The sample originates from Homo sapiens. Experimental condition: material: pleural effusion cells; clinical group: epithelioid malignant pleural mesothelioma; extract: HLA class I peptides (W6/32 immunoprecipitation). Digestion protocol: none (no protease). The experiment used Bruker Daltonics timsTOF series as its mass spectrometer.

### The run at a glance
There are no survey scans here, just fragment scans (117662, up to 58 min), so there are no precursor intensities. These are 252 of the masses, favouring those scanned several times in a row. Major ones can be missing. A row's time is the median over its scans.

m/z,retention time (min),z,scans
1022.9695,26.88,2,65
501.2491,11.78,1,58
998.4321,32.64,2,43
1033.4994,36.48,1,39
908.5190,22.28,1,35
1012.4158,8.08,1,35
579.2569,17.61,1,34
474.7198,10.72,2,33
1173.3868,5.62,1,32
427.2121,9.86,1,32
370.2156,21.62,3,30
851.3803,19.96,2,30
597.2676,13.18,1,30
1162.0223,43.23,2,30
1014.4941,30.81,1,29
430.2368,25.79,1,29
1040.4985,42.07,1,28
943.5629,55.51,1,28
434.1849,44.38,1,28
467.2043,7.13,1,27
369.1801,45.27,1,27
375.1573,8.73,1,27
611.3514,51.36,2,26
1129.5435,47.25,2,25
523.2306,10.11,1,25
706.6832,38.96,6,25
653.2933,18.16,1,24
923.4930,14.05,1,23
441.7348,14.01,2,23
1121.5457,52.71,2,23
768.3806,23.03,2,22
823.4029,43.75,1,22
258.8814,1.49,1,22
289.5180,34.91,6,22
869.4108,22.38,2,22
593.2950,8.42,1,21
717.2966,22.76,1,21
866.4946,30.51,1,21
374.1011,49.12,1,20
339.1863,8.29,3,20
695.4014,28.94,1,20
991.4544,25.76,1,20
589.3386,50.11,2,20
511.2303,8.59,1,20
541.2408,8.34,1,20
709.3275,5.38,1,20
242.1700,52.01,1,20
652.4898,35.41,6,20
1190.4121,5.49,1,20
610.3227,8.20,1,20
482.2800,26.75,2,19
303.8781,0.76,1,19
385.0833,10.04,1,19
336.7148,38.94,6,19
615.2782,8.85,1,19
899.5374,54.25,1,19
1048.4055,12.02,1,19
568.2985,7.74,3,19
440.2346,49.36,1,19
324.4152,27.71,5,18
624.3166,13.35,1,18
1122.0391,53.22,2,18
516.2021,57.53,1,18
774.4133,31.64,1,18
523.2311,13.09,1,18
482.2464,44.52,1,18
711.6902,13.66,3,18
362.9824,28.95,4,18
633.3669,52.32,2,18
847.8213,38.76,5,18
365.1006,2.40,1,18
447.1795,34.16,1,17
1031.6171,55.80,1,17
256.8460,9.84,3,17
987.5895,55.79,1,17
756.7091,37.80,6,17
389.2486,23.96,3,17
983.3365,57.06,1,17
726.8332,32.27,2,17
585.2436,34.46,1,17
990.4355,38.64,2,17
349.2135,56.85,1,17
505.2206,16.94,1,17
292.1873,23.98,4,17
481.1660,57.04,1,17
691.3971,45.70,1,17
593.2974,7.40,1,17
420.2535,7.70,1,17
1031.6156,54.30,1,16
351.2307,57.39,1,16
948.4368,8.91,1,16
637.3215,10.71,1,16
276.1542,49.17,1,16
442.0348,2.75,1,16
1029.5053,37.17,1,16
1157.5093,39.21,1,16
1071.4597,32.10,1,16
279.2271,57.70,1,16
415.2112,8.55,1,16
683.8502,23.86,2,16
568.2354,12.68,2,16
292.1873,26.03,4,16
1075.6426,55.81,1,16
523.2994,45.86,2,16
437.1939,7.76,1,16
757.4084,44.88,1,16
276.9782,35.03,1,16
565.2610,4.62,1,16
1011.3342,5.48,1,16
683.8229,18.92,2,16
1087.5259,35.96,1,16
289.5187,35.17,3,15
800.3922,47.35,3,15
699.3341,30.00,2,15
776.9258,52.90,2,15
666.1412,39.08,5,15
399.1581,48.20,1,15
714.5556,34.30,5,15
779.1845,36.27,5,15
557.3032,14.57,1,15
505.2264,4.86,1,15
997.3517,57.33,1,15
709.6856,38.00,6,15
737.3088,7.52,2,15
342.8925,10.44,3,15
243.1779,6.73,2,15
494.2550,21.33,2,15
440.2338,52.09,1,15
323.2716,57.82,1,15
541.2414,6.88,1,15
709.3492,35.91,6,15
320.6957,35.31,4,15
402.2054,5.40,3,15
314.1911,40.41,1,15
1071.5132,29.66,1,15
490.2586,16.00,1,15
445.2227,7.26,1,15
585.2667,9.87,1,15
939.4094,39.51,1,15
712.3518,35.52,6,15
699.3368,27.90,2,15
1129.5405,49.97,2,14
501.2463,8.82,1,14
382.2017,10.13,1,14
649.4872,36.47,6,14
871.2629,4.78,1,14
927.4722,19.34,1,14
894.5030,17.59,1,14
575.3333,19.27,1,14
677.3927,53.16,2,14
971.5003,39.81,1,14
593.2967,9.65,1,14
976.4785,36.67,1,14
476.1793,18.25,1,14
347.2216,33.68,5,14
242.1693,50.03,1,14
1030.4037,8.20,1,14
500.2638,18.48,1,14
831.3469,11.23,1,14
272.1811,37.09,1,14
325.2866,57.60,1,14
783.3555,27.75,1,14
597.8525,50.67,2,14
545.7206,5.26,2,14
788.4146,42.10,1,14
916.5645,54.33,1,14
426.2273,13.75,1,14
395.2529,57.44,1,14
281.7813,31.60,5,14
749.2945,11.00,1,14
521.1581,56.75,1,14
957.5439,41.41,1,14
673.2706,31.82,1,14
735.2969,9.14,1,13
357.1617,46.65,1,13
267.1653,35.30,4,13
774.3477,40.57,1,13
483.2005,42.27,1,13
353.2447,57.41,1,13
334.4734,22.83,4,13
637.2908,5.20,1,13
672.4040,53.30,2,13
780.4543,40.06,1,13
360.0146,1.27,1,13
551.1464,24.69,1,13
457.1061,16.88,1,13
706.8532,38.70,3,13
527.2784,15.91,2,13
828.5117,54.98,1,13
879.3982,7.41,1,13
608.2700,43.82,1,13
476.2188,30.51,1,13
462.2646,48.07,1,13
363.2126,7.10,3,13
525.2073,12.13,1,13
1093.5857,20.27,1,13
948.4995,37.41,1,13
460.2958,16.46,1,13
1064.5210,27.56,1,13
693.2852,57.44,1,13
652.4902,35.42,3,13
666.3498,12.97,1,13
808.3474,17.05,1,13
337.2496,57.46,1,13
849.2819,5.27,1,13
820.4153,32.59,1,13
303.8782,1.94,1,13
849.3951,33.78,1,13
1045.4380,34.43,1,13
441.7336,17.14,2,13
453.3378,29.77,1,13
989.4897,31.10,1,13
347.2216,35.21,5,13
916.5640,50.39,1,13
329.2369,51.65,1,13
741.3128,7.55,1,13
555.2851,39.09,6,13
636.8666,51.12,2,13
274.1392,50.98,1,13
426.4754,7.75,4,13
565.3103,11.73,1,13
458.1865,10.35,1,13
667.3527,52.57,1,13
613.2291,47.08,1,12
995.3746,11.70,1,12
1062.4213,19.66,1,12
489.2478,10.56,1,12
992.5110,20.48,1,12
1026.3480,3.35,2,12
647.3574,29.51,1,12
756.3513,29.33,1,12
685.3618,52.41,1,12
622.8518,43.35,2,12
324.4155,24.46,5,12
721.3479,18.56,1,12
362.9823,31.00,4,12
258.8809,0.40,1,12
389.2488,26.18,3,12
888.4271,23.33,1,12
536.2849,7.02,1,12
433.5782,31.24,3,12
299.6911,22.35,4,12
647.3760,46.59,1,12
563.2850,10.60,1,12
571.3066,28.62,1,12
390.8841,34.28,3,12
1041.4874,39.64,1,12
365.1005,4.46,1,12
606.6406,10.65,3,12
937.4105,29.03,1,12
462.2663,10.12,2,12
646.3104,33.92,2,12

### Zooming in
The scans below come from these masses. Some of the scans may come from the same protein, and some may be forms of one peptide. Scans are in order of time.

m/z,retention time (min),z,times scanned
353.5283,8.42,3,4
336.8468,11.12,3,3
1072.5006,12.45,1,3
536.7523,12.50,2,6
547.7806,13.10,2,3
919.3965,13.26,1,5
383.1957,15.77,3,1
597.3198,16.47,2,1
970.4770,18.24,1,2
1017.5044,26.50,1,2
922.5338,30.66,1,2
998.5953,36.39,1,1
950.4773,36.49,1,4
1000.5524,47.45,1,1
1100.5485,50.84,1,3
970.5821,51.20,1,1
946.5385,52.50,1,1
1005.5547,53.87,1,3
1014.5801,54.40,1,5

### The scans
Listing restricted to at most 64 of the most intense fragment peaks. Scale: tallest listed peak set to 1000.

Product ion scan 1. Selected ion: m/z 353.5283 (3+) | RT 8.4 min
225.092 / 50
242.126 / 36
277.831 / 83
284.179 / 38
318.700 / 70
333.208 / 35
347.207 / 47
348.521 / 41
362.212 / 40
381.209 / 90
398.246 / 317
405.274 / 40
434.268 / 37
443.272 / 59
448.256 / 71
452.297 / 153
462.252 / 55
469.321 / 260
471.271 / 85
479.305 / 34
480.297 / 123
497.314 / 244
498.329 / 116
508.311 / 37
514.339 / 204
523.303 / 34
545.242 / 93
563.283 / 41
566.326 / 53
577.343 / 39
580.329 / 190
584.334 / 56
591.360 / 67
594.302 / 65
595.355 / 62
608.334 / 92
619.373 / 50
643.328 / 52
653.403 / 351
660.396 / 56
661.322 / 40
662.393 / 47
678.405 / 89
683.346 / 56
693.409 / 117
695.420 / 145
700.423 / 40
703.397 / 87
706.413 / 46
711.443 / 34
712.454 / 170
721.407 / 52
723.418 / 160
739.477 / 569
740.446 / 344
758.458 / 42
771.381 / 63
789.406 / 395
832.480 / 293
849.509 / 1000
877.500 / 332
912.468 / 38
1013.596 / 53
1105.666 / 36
Matched peaks: 318.700 (b6-NH3++), 362.212 (b7-NH3++), 398.246 (b4+), 469.321 (a5+), 479.305 (b5-H2O+), 480.297 (b5-NH3+), 497.314 (b5+), 545.242 (y4-NH3+), 643.328 (y5-H2O+), 653.403 (b6+), 661.322 (y5+), 712.454 (a7+), 723.418 (b7-NH3+), 740.446 (b7+), 771.381 (y7-H2O+), 789.406 (y7+), 849.509 (a8+), 877.500 (b8+)
Suggested sequence: RLGAVRSHY
Match confidence: high, 99%
Source protein: Xyloside xylosyltransferase 1 (XXYLT1, Q8NBI6)

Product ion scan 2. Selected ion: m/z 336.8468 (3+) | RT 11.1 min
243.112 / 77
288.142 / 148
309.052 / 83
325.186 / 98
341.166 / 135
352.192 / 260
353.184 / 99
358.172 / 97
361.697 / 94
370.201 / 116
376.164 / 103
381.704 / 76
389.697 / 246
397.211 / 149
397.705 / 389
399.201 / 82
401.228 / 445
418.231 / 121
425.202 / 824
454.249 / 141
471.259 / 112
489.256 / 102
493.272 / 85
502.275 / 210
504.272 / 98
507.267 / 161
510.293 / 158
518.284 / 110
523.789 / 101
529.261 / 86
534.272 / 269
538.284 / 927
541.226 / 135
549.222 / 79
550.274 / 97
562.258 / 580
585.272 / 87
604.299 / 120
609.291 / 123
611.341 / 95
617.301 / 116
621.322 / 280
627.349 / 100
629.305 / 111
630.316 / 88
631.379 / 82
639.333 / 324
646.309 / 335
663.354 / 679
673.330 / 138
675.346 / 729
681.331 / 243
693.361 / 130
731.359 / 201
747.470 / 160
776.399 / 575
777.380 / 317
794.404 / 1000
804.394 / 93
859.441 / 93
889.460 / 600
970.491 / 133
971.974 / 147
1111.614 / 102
Matched peaks: 352.192 (y3-H2O+), 370.201 (y3+), 376.164 (HHT internal), 397.705 (y6++), 401.228 (IMR internal), 425.202 (MRH internal), 454.249 (y7++), 489.256 (y4-H2O+), 502.275 (b4+), 507.267 (y4+), 538.284 (IMRH internal), 562.258 (MRHH internal), 611.341 (a5+), 621.322 (b5-H2O+), 639.333 (b5+), 663.354 (y5+), 776.399 (b6+), 777.380 (y6-NH3+), 794.404 (y6+), 859.441 (b7-H2O+), 889.460 (y7-H2O+)
Suggested sequence: TIMRHHTL
Match confidence: fairly high, 95%
Source protein: Transcriptional repressor p66-beta (GATAD2B, Q8WXI9)

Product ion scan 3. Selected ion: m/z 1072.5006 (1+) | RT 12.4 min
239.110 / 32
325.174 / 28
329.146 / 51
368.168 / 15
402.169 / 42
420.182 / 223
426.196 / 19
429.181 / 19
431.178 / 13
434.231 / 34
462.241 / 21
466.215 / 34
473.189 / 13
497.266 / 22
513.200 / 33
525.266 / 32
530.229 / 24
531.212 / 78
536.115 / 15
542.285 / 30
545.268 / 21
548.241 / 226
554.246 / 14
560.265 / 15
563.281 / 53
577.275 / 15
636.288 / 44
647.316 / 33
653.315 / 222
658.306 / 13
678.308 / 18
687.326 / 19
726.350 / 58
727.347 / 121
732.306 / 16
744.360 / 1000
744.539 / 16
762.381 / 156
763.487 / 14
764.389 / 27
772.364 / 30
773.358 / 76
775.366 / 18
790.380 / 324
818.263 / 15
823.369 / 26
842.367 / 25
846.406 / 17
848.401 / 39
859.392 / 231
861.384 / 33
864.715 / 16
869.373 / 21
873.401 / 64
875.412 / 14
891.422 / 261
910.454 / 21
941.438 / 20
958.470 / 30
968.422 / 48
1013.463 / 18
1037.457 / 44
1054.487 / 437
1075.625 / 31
Matched peaks: 239.110 (HT internal), 329.146 (b3+), 402.169 (y3-H2O+), 420.182 (y3+), 426.196 (b4+), 462.241 (PVQH internal), 497.266 (a5+), 525.266 (b5+), 530.229 (y4-H2O+), 531.212 (y4-NH3+), 548.241 (y4+), 636.288 (b6-NH3+), 647.316 (y5+), 653.315 (b6+), 726.350 (y6-H2O+), 727.347 (y6-NH3+), 744.360 (y6+), 762.381 (a7+), 772.364 (b7-H2O+), 773.358 (b7-NH3+), 790.380 (b7+), 842.367 (y7-NH3+), 859.392 (y7+), 873.401 (b8-H2O+), 891.422 (b8+), 941.438 (y8-NH3+), 958.470 (y8+), 1054.487 (prec-H2O+)
Suggested sequence: NVDPVQHTY
Match confidence: high, 99%
Source protein: Agrin (AGRN, O00468)

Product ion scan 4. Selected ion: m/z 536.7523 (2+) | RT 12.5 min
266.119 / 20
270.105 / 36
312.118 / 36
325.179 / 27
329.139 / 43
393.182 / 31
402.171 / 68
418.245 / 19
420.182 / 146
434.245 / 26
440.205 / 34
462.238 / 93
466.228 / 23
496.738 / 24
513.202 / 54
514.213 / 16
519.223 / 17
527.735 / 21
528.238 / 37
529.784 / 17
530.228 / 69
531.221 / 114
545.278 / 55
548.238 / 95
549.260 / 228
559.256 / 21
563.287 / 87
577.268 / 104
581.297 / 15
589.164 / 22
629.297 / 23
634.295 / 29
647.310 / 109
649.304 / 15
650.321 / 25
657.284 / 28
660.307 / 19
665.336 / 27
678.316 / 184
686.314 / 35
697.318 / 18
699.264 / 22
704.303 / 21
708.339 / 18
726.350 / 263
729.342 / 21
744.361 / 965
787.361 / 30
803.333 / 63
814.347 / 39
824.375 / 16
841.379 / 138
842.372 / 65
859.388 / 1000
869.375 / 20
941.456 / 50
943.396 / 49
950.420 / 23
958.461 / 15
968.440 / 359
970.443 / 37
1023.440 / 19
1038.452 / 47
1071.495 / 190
The same neutral mass as scan 3, in a different charge state and at about the same time. Shared peaks include that scan's b3+, y3+, y4+, y5+, y6+, y7+ and y8+.
Matched peaks: 266.119 (y4-NH3++), 312.118 (b3-NH3+), 325.179 (PVQ internal), 329.139 (b3+), 402.171 (y3-H2O+), 420.182 (y3+), 440.205 (DPVQ internal), 462.238 (PVQH internal), 527.735 (prec-H2O++), 528.238 (prec-NH3++), 530.228 (y4-H2O+), 531.221 (y4-NH3+), 548.238 (y4+), 563.287 (PVQHT internal), 629.297 (y5-H2O+), 647.310 (y5+), 726.350 (y6-H2O+), 744.361 (y6+), 841.379 (y7-H2O+), 842.372 (y7-NH3+), 859.388 (y7+), 941.456 (y8-NH3+), 958.461 (y8+)
Suggested sequence: NVDPVQHTY
Match confidence: high, 99%
Source protein: Agrin (AGRN, O00468)

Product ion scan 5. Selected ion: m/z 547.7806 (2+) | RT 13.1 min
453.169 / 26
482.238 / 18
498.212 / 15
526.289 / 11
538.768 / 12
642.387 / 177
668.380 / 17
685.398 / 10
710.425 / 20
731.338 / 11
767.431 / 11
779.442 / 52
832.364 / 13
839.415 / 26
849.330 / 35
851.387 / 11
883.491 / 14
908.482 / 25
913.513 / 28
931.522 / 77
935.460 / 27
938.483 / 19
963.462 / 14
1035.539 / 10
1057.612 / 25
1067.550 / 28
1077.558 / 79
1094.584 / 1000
Matched peaks: 453.169 (b4+), 482.238 (b9++), 538.768 (prec-H2O++), 642.387 (y6+), 779.442 (y7+), 832.364 (b8-H2O+), 908.482 (y8+), 935.460 (a9+), 963.462 (b9+)
Suggested sequence: GEEHPRGSIL
Match confidence: fairly high, 90%
Source protein: WD repeat-containing protein 11 (WDR11, Q9BZH6)

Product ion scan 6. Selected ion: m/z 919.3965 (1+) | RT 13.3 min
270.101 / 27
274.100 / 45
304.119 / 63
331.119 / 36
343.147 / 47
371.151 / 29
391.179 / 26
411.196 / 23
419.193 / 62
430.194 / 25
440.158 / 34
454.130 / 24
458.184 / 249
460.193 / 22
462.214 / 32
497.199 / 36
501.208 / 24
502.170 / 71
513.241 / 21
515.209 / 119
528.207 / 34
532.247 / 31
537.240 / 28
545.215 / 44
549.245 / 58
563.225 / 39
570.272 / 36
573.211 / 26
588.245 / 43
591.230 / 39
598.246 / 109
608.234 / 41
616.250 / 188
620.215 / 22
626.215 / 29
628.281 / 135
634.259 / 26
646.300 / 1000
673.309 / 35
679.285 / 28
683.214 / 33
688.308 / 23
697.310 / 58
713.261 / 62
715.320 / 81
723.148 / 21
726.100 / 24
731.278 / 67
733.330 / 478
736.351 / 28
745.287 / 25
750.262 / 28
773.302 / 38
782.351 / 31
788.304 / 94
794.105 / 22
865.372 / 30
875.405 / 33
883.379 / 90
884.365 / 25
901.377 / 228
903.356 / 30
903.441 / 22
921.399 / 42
Matched peaks: 274.100 (b3+), 331.119 (GTDG internal), 371.151 (b4+), 430.194 (a5+), 458.184 (b5+), 462.214 (y5+), 497.199 (b6-H2O+), 515.209 (b6+), 549.245 (y6+), 598.246 (b7-H2O+), 616.250 (b7+), 628.281 (y7-H2O+), 646.300 (y7+), 713.261 (b8-H2O+), 715.320 (y8-H2O+), 731.278 (b8+), 733.330 (y8+), 788.304 (b9+), 901.377 (prec-H2O+)
Suggested sequence: GESPSGTDGL
Match confidence: high, 99%
Source protein: Agrin (AGRN, O00468)

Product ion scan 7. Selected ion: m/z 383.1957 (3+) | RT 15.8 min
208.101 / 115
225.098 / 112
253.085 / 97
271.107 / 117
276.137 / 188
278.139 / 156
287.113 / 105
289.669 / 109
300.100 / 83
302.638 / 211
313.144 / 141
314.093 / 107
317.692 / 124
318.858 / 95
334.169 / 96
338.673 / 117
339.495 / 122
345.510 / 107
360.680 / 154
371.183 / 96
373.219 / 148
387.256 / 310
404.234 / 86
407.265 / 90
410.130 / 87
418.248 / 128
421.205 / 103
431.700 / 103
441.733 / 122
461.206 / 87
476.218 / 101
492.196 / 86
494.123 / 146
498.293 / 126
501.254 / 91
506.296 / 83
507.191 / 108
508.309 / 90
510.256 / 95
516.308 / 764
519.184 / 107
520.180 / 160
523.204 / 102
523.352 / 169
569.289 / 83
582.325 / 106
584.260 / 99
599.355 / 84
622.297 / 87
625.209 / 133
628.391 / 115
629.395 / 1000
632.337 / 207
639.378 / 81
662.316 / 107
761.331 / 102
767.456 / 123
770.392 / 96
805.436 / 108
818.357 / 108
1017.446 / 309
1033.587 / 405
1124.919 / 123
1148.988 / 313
Matched peaks: 387.256 (y3+), 498.293 (y4-H2O+), 516.308 (y4+), 519.184 (b4+), 629.395 (y5+), 761.331 (b6+)
Suggested sequence: HEDHLERVL
Match confidence: fairly high, 90%
Source protein: Exosome complex component RRP41 (EXOSC4, Q9NPD3)

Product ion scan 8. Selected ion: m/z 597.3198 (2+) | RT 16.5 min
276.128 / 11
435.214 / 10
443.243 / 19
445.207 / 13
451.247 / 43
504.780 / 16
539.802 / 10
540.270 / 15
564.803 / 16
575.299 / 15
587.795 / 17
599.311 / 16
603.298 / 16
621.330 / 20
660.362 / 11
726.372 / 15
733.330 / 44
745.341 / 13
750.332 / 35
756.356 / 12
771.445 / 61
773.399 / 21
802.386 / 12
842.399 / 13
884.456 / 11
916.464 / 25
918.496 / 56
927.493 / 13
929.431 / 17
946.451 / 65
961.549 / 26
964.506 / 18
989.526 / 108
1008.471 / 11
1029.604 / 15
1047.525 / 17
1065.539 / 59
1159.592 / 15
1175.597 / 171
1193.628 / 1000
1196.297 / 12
Matched peaks: 276.128 (y2+), 451.247 (b7-NH3++), 771.445 (b6+), 918.496 (b7+), 946.451 (y7-H2O+), 961.549 (a8+), 964.506 (y7+), 989.526 (b8+), 1047.525 (y8-H2O+), 1065.539 (y8+), 1193.628 (prec+)
Suggested sequence: KTQREKFAW
Match confidence: high, 99%
Source protein: DNA topoisomerase 1 (TOP1, P11387)

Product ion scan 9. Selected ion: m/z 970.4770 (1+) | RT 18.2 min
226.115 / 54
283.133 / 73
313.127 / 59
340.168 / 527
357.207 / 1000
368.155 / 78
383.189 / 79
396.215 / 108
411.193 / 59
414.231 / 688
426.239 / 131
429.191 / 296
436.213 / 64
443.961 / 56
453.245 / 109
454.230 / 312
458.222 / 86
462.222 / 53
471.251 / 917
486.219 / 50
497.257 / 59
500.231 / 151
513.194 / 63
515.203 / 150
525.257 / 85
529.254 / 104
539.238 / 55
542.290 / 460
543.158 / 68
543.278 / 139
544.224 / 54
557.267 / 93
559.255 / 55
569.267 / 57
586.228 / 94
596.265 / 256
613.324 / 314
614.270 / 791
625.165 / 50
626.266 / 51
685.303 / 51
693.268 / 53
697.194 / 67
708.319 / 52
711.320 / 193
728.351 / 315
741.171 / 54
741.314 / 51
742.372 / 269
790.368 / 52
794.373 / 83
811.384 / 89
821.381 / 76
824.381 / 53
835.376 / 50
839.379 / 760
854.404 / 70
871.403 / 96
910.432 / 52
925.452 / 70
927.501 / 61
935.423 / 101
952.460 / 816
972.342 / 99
Matched peaks: 226.115 (PQ internal), 283.133 (GPQ internal), 357.207 (y3+), 396.215 (y4-H2O+), 414.231 (y4+), 429.191 (b4+), 454.230 (y5-NH3+), 471.251 (y5+), 500.231 (b5+), 525.257 (y6-NH3+), 539.238 (b6-H2O+), 542.290 (y6+), 596.265 (b7-H2O+), 613.324 (y7+), 614.270 (b7+), 711.320 (b8+), 742.372 (y8+), 811.384 (a9+), 821.381 (b9-H2O+), 839.379 (b9+), 871.403 (y9+), 952.460 (prec-H2O+)
Suggested sequence: VEEAAGGPQL
Match confidence: high, 99%
Source protein: Exosome complex component RRP41 (EXOSC4, Q9NPD3)

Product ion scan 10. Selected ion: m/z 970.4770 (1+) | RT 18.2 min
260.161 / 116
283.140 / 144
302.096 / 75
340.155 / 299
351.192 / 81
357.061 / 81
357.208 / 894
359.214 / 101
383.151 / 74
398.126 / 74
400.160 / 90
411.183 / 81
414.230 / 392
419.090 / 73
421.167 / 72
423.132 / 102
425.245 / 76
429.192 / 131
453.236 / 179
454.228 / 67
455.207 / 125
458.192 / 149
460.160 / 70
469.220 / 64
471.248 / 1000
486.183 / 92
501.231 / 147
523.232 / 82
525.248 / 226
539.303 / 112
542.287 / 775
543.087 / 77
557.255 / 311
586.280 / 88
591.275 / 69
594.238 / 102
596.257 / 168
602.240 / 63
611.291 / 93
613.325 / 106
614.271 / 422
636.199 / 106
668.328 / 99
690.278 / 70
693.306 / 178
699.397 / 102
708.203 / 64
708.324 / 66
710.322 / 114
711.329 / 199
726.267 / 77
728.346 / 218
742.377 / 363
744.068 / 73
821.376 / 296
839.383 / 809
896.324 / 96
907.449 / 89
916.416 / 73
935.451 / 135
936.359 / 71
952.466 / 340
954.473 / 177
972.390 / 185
The same precursor as scan 9 and at about the same time. Shared peaks include scan 9's b8+, b9+, y3+, y4+, y5+, y6+, y7+ and y8+.
Matched peaks: 260.161 (y2+), 283.140 (GPQ internal), 340.155 (GGPQ internal), 357.208 (y3+), 414.230 (y4+), 429.192 (b4+), 454.228 (y5-NH3+), 471.248 (y5+), 525.248 (y6-NH3+), 542.287 (y6+), 557.255 (b6+), 586.280 (a7+), 596.257 (b7-H2O+), 613.325 (y7+), 614.271 (b7+), 693.306 (b8-H2O+), 711.329 (b8+), 742.377 (y8+), 821.376 (b9-H2O+), 839.383 (b9+), 952.466 (prec-H2O+)
Suggested sequence: VEEAAGGPQL
Match confidence: high, 98%
Source protein: Exosome complex component RRP41 (EXOSC4, Q9NPD3)

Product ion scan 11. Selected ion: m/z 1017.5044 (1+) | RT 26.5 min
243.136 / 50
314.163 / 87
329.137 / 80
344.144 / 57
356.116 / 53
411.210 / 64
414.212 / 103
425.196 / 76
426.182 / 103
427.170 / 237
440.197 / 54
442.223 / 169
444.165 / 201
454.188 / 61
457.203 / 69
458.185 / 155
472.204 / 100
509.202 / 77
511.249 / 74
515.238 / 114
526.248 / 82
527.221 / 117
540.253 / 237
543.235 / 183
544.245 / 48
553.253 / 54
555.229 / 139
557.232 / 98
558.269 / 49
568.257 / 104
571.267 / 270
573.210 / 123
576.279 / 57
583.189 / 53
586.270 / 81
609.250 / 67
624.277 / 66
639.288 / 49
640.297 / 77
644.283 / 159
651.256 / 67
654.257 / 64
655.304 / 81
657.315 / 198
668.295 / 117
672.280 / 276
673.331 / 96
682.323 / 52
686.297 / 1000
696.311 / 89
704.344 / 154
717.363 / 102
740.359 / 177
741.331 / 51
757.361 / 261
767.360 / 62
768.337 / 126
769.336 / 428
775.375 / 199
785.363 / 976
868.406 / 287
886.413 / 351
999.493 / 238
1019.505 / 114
Matched peaks: 243.136 (b2+), 314.163 (b3+), 344.144 (EDV internal), 425.196 (b4-NH3+), 442.223 (b4+), 444.165 (AQED internal), 458.185 (EAQE internal), 472.204 (QEDV internal), 553.253 (b5-H2O+), 558.269 (y5-H2O+), 571.267 (b5+), 576.279 (y5+), 668.295 (b6-H2O+), 686.297 (b6+), 704.344 (y6+), 757.361 (y7-H2O+), 767.360 (b7-H2O+), 768.337 (b7-NH3+), 775.375 (y7+), 785.363 (b7+), 868.406 (b8-H2O+), 886.413 (b8+), 999.493 (prec-H2O+)
Suggested sequence: LEAQEDVTL
Match confidence: high, 99%
Source protein: Exocyst complex component 7 (EXOC7, Q9UPT5)

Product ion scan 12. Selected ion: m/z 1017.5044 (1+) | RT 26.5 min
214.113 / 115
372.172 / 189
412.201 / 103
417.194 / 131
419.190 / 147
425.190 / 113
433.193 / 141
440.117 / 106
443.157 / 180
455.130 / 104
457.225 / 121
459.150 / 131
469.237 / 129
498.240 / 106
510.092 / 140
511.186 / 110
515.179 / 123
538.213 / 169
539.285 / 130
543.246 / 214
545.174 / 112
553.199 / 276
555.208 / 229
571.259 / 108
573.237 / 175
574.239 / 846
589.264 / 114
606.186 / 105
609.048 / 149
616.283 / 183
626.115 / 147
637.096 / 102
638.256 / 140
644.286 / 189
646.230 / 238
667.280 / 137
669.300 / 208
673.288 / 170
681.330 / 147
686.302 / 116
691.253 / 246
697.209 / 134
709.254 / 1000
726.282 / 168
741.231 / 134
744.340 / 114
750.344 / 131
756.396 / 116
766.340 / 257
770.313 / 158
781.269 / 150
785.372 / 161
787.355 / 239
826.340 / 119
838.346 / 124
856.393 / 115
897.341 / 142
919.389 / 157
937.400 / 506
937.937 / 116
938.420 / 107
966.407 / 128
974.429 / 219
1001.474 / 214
Same precursor as scan 11 and at about the same time. Recurring here: that scan's b5+, b6+ and b7+.
Matched peaks: 425.190 (b4-NH3+), 571.259 (b5+), 686.302 (b6+), 785.372 (b7+)
Suggested sequence: LEAQEDVTL
Match confidence: fairly high, 90%
Source protein: Exocyst complex component 7 (EXOC7, Q9UPT5)

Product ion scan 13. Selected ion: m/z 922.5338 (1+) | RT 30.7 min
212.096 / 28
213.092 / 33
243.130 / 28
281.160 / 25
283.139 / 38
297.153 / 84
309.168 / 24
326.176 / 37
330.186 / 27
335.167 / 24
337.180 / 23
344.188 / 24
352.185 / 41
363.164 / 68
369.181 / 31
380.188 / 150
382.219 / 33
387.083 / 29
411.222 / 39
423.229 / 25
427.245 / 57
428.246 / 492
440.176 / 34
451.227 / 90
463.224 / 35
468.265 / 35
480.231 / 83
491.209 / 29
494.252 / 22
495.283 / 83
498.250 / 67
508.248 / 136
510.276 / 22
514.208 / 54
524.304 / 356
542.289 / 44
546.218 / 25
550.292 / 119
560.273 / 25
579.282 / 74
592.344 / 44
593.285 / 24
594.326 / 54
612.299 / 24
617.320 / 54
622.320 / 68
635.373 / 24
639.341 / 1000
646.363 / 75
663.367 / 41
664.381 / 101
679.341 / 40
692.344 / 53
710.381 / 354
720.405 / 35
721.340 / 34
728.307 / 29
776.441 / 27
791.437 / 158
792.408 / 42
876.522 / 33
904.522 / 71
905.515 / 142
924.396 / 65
Matched peaks: 283.139 (APN internal), 297.153 (PAQ internal), 380.188 (APNP internal), 411.222 (y4-NH3+), 428.246 (y4+), 495.283 (b5+), 508.248 (PNPAQ internal), 542.289 (y5+), 592.344 (b6+), 622.320 (y6-NH3+), 635.373 (a7+), 639.341 (y6+), 646.363 (b7-NH3+), 663.367 (b7+), 710.381 (y7+), 791.437 (b8+), 904.522 (prec-H2O+), 905.515 (prec-NH3+)
Suggested sequence: VIAPNPAQL
Match confidence: medium, 70%
Other possibilities: LGLPNPALQ, very low, 25%
Source protein: Transcriptional repressor p66-beta (GATAD2B, Q8WXI9), if the peptide is right

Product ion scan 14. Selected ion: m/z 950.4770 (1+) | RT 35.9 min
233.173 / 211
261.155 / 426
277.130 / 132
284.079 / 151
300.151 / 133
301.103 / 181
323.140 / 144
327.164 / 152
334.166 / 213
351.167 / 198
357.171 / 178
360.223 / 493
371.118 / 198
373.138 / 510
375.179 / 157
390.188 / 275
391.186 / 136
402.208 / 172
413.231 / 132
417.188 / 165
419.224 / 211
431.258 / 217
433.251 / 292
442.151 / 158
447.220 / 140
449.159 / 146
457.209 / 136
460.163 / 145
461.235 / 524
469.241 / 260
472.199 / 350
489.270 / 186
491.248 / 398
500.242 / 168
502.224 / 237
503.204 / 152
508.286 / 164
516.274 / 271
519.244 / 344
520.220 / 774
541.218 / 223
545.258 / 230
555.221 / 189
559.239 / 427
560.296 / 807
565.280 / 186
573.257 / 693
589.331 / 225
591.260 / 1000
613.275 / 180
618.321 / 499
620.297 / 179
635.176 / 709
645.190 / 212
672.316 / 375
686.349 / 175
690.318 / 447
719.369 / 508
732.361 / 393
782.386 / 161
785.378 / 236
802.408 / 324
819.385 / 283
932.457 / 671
Matched peaks: 233.173 (a2+), 261.155 (b2+), 300.151 (VAE internal), 334.166 (y3+), 357.171 (VAEG internal), 360.223 (b3+), 373.138 (AEGD internal), 391.186 (y4+), 413.231 (IVAE internal), 431.258 (b4+), 502.224 (y5-H2O+), 520.220 (y5+), 560.296 (b5+), 573.257 (y6-H2O+), 591.260 (y6+), 672.316 (y7-H2O+), 690.318 (y7+), 732.361 (b7+), 785.378 (y8-H2O+), 819.385 (b8+), 932.457 (prec-H2O+)
Suggested sequence: FIVAEGDSL
Match confidence: high, 99%
Source protein: Kelch repeat and BTB domain-containing protein 4 (KBTBD4, Q9NVX7)

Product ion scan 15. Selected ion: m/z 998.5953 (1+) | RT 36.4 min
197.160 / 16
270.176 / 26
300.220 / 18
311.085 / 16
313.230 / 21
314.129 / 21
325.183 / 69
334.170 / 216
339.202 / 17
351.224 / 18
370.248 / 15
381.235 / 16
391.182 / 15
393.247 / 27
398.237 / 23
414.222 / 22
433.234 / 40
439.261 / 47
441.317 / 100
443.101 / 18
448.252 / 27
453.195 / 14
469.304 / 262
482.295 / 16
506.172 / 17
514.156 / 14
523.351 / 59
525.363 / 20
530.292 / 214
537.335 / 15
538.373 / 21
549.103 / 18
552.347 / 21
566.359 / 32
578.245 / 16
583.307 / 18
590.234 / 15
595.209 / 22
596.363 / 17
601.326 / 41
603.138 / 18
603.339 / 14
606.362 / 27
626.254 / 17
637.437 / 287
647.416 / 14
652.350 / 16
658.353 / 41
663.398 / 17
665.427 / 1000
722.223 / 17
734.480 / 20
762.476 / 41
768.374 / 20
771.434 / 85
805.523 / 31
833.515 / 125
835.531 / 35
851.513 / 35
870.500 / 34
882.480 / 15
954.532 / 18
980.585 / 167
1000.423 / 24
Matched peaks: 270.176 (VLG internal), 325.183 (GAPV internal), 334.170 (y3+), 339.202 (LGAP internal), 433.234 (y4+), 441.317 (a5+), 469.304 (b5+), 530.292 (y5+), 538.373 (a6+), 566.359 (b6+), 601.326 (y6+), 637.437 (a7+), 647.416 (b7-H2O+), 658.353 (y7+), 665.427 (b7+), 734.480 (a8+), 762.476 (b8+), 771.434 (y8+), 805.523 (a9+), 833.515 (b9+), 870.500 (y9+), 980.585 (prec-H2O+)
Suggested sequence: KVLGAPVPAF
Match confidence: high, 99%
Source protein: Agrin (AGRN, O00468)

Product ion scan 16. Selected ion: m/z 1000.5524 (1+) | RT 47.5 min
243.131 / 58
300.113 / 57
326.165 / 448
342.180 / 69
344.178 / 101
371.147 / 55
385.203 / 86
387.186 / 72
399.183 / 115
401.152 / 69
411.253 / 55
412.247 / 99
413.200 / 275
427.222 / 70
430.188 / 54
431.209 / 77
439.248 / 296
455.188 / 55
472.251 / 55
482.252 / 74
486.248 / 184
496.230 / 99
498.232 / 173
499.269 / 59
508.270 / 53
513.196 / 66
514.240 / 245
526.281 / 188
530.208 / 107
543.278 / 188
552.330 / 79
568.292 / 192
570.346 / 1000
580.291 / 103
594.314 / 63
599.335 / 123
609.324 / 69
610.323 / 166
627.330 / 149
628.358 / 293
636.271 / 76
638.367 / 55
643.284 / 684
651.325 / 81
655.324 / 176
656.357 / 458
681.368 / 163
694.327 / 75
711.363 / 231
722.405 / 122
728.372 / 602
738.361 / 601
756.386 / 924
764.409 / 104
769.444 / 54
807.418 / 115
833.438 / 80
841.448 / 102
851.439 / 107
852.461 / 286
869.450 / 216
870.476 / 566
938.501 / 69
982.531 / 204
Matched peaks: 243.131 (b2+), 300.113 (SPD internal), 326.165 (PDI internal), 344.178 (b3+), 413.200 (b4-H2O+), 431.209 (b4+), 439.248 (PDIL internal), 552.330 (y5-H2O+), 570.346 (y5+), 643.284 (b6+), 738.361 (b7-H2O+), 841.448 (a8+), 851.439 (b8-H2O+), 869.450 (b8+), 982.531 (prec-H2O+)
Suggested sequence: LETSPDILL
Match confidence: high, 98%
Source protein: Polypeptide N-acetylgalactosaminyltransferase 12 (GALNT12, Q8IXK2)

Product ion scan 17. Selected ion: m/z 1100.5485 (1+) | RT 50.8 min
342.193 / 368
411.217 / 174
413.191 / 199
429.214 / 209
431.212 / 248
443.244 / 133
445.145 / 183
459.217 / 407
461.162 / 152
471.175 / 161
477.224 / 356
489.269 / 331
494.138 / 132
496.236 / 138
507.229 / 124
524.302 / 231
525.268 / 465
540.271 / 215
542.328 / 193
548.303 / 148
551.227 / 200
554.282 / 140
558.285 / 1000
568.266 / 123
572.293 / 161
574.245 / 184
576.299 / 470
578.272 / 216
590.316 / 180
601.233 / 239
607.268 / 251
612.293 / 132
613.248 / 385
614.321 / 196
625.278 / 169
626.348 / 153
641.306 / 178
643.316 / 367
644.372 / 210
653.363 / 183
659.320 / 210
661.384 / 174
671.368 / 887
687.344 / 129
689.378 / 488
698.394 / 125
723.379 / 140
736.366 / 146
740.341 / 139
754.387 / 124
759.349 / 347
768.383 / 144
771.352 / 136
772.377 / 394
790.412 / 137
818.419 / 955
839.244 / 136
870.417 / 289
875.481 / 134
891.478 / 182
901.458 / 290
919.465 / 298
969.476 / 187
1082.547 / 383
Matched peaks: 342.193 (b3+), 431.212 (SLET internal), 477.224 (FSLE internal), 489.269 (b4+), 507.229 (y4-H2O+), 548.303 (a5+), 558.285 (b5-H2O+), 576.299 (b5+), 612.293 (y5+), 661.384 (a6+), 671.368 (b6-H2O+), 689.378 (b6+), 759.349 (y6+), 818.419 (b7+), 891.478 (a8+), 901.458 (b8-H2O+), 919.465 (b8+), 1082.547 (prec-H2O+)
Suggested sequence: EVIFSLETY
Match confidence: high, 99%
Source protein: Asparagine synthetase [glutamine-hydrolyzing] (ASNS, P08243)

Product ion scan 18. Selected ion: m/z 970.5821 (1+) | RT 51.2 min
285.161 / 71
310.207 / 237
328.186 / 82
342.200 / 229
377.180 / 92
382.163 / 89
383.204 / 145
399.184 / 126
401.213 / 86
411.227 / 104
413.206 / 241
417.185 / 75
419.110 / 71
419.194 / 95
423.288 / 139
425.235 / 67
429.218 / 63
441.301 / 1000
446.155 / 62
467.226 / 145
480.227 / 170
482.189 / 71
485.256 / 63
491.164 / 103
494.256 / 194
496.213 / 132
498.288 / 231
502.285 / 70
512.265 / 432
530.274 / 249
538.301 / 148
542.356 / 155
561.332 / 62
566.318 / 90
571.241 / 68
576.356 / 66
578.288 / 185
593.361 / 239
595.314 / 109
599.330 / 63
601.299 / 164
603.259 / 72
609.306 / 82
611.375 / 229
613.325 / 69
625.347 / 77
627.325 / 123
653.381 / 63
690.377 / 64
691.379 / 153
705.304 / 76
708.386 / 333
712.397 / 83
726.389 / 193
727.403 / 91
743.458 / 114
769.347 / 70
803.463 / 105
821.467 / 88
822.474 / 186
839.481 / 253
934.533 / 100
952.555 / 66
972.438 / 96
Matched peaks: 310.207 (PVL internal), 342.200 (b3+), 411.227 (b4-H2O+), 423.288 (y4-H2O+), 429.218 (b4+), 441.301 (y4+), 502.285 (a5+), 512.265 (b5-H2O+), 530.274 (b5+), 542.356 (y5+), 599.330 (a6+), 609.306 (b6-H2O+), 611.375 (y6-H2O+), 627.325 (b6+), 708.386 (b7-H2O+), 726.389 (b7+), 727.403 (b7+ 13C), 821.467 (b8-H2O+), 839.481 (b8+), 952.555 (prec-H2O+)
Suggested sequence: VEISTPVLI
Match confidence: high, 99%
Source protein: E3 ubiquitin-protein ligase SH3RF2 (SH3RF2, Q8TEC5)

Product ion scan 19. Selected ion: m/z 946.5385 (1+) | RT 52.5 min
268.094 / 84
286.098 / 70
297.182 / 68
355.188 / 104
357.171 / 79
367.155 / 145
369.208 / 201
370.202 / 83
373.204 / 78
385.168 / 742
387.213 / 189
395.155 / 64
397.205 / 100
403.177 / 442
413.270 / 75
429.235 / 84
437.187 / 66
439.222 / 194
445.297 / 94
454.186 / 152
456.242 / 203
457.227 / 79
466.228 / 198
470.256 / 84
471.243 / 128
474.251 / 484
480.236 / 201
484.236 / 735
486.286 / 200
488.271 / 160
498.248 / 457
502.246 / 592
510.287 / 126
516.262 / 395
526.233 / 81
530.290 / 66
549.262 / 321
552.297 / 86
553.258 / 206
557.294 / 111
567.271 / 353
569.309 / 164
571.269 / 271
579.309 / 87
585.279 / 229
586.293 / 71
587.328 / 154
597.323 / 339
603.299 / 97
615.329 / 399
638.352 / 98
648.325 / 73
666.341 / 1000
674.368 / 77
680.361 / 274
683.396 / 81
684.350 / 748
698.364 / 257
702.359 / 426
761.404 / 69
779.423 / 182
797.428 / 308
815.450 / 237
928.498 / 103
Matched peaks: 385.168 (b4-H2O+), 403.177 (b4+), 413.270 (VISL internal), 445.297 (y4+), 474.251 (a5+), 484.236 (b5-H2O+), 502.246 (b5+), 587.328 (a6+), 597.323 (b6-H2O+), 615.329 (b6+), 674.368 (a7+), 684.350 (b7-H2O+), 702.359 (b7+), 797.428 (b8-H2O+), 815.450 (b8+)
Suggested sequence: VESSVISLL
Match confidence: low, 40%
Other possibilities: ATTIDLSIL, very low, 30%; ALTTDISLI, very low, 25%
Source protein: WD repeat-containing protein 11 (WDR11, Q9BZH6), if the peptide is right

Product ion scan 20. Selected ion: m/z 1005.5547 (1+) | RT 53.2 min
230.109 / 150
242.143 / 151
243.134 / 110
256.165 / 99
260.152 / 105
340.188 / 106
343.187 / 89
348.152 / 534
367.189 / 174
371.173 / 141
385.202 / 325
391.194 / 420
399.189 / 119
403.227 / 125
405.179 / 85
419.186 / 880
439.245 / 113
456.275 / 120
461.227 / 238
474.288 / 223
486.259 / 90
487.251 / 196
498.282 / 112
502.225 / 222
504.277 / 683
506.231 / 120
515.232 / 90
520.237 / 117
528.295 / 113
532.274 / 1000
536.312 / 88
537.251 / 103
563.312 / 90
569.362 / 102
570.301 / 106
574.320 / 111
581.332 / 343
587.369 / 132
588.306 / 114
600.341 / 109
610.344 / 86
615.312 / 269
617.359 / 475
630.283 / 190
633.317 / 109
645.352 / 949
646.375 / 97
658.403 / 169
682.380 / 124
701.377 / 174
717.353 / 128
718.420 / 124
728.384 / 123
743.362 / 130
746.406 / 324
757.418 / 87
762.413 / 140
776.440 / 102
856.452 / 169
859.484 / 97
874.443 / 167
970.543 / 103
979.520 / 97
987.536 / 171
Matched peaks: 242.143 (y2-H2O+), 256.165 (AAI internal), 260.152 (y2+), 348.152 (b3+), 385.202 (EAAI internal), 391.194 (a4+), 419.186 (b4+), 456.275 (y4-H2O+), 474.288 (y4+), 504.277 (a5+), 532.274 (b5+), 569.362 (y5-H2O+), 587.369 (y5+), 617.359 (a6+), 645.352 (b6+), 658.403 (y6+), 728.384 (b7-H2O+), 746.406 (b7+), 856.452 (b8-H2O+), 874.443 (b8+), 987.536 (prec-H2O+)
Suggested sequence: FEAAILTQL
Match confidence: high, 99%
Source protein: Exosome complex component RRP41 (EXOSC4, Q9NPD3)

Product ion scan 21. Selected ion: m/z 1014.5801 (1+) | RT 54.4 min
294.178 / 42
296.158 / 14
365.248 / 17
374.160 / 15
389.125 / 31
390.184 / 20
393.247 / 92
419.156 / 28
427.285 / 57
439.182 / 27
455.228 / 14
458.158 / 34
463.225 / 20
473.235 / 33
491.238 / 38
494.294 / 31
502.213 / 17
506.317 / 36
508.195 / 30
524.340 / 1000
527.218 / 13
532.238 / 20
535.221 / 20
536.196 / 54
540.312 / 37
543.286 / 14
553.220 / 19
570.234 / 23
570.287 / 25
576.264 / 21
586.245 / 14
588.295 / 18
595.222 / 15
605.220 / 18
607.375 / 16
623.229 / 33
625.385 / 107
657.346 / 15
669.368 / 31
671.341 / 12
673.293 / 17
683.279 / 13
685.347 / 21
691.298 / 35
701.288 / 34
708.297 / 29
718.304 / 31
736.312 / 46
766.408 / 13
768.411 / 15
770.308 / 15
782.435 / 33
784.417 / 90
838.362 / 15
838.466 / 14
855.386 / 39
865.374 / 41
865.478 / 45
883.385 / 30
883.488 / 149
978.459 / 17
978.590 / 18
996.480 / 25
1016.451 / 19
Matched peaks: 294.178 (PPV internal), 296.158 (TPP internal), 393.247 (PPVV internal), 427.285 (y4+), 473.235 (b4-H2O+), 491.238 (b4+), 524.340 (y5+), 570.287 (b5-H2O+), 588.295 (b5+), 607.375 (y6-H2O+), 625.385 (y6+), 657.346 (a6+), 685.347 (b6+), 766.408 (b7-H2O+), 784.417 (b7+), 865.478 (b8-H2O+), 883.488 (b8+)
Suggested sequence: FEITPPVVL
Match confidence: high, 99%
Source protein: Nucleophosmin (NPM1, P06748)

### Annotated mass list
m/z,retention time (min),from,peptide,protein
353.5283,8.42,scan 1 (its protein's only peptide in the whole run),RLGAVRSHY,XXYLT1 (rests on one peptide)
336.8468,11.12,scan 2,TIMRHHTL,GATAD2B
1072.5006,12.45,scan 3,NVDPVQHTY,AGRN
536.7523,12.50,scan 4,NVDPVQHTY,AGRN
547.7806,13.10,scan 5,GEEHPRGSIL,WDR11
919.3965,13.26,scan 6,GESPSGTDGL,AGRN
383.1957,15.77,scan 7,HEDHLERVL,EXOSC4
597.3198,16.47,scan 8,KTQREKFAW,TOP1
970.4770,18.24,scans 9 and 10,VEEAAGGPQL,EXOSC4
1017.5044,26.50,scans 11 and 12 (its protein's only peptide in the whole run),LEAQEDVTL,EXOC7 (rests on one peptide)
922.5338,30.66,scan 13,VIAPNPAQL (uncertain),"GATAD2B, if the peptide is right"
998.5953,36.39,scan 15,KVLGAPVPAF,AGRN
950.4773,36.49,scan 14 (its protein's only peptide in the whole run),FIVAEGDSL,KBTBD4 (rests on one peptide)
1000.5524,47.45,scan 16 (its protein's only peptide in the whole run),LETSPDILL,GALNT12 (rests on one peptide)
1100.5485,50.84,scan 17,EVIFSLETY,ASNS
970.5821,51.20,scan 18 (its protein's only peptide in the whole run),VEISTPVLI,SH3RF2 (rests on one peptide)
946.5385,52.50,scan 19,VESSVISLL (only a guess),"WDR11, if the peptide is right"
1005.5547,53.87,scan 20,FEAAILTQL,EXOSC4
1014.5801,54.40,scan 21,FEITPPVVL,NPM1

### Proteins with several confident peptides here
- Scans 3, 4, 6 and 15: 3 peptides of Agrin (AGRN, O00468). These scans cover residues 56-64, 1368-1377 and 1478-1487 of its 2068 residues.
- Scans 7, 9, 10 and 20: 3 peptides of Exosome complex component RRP41 (EXOSC4, Q9NPD3). These scans cover residues 107-115, 176-185 and 206-214 of its 245 residues.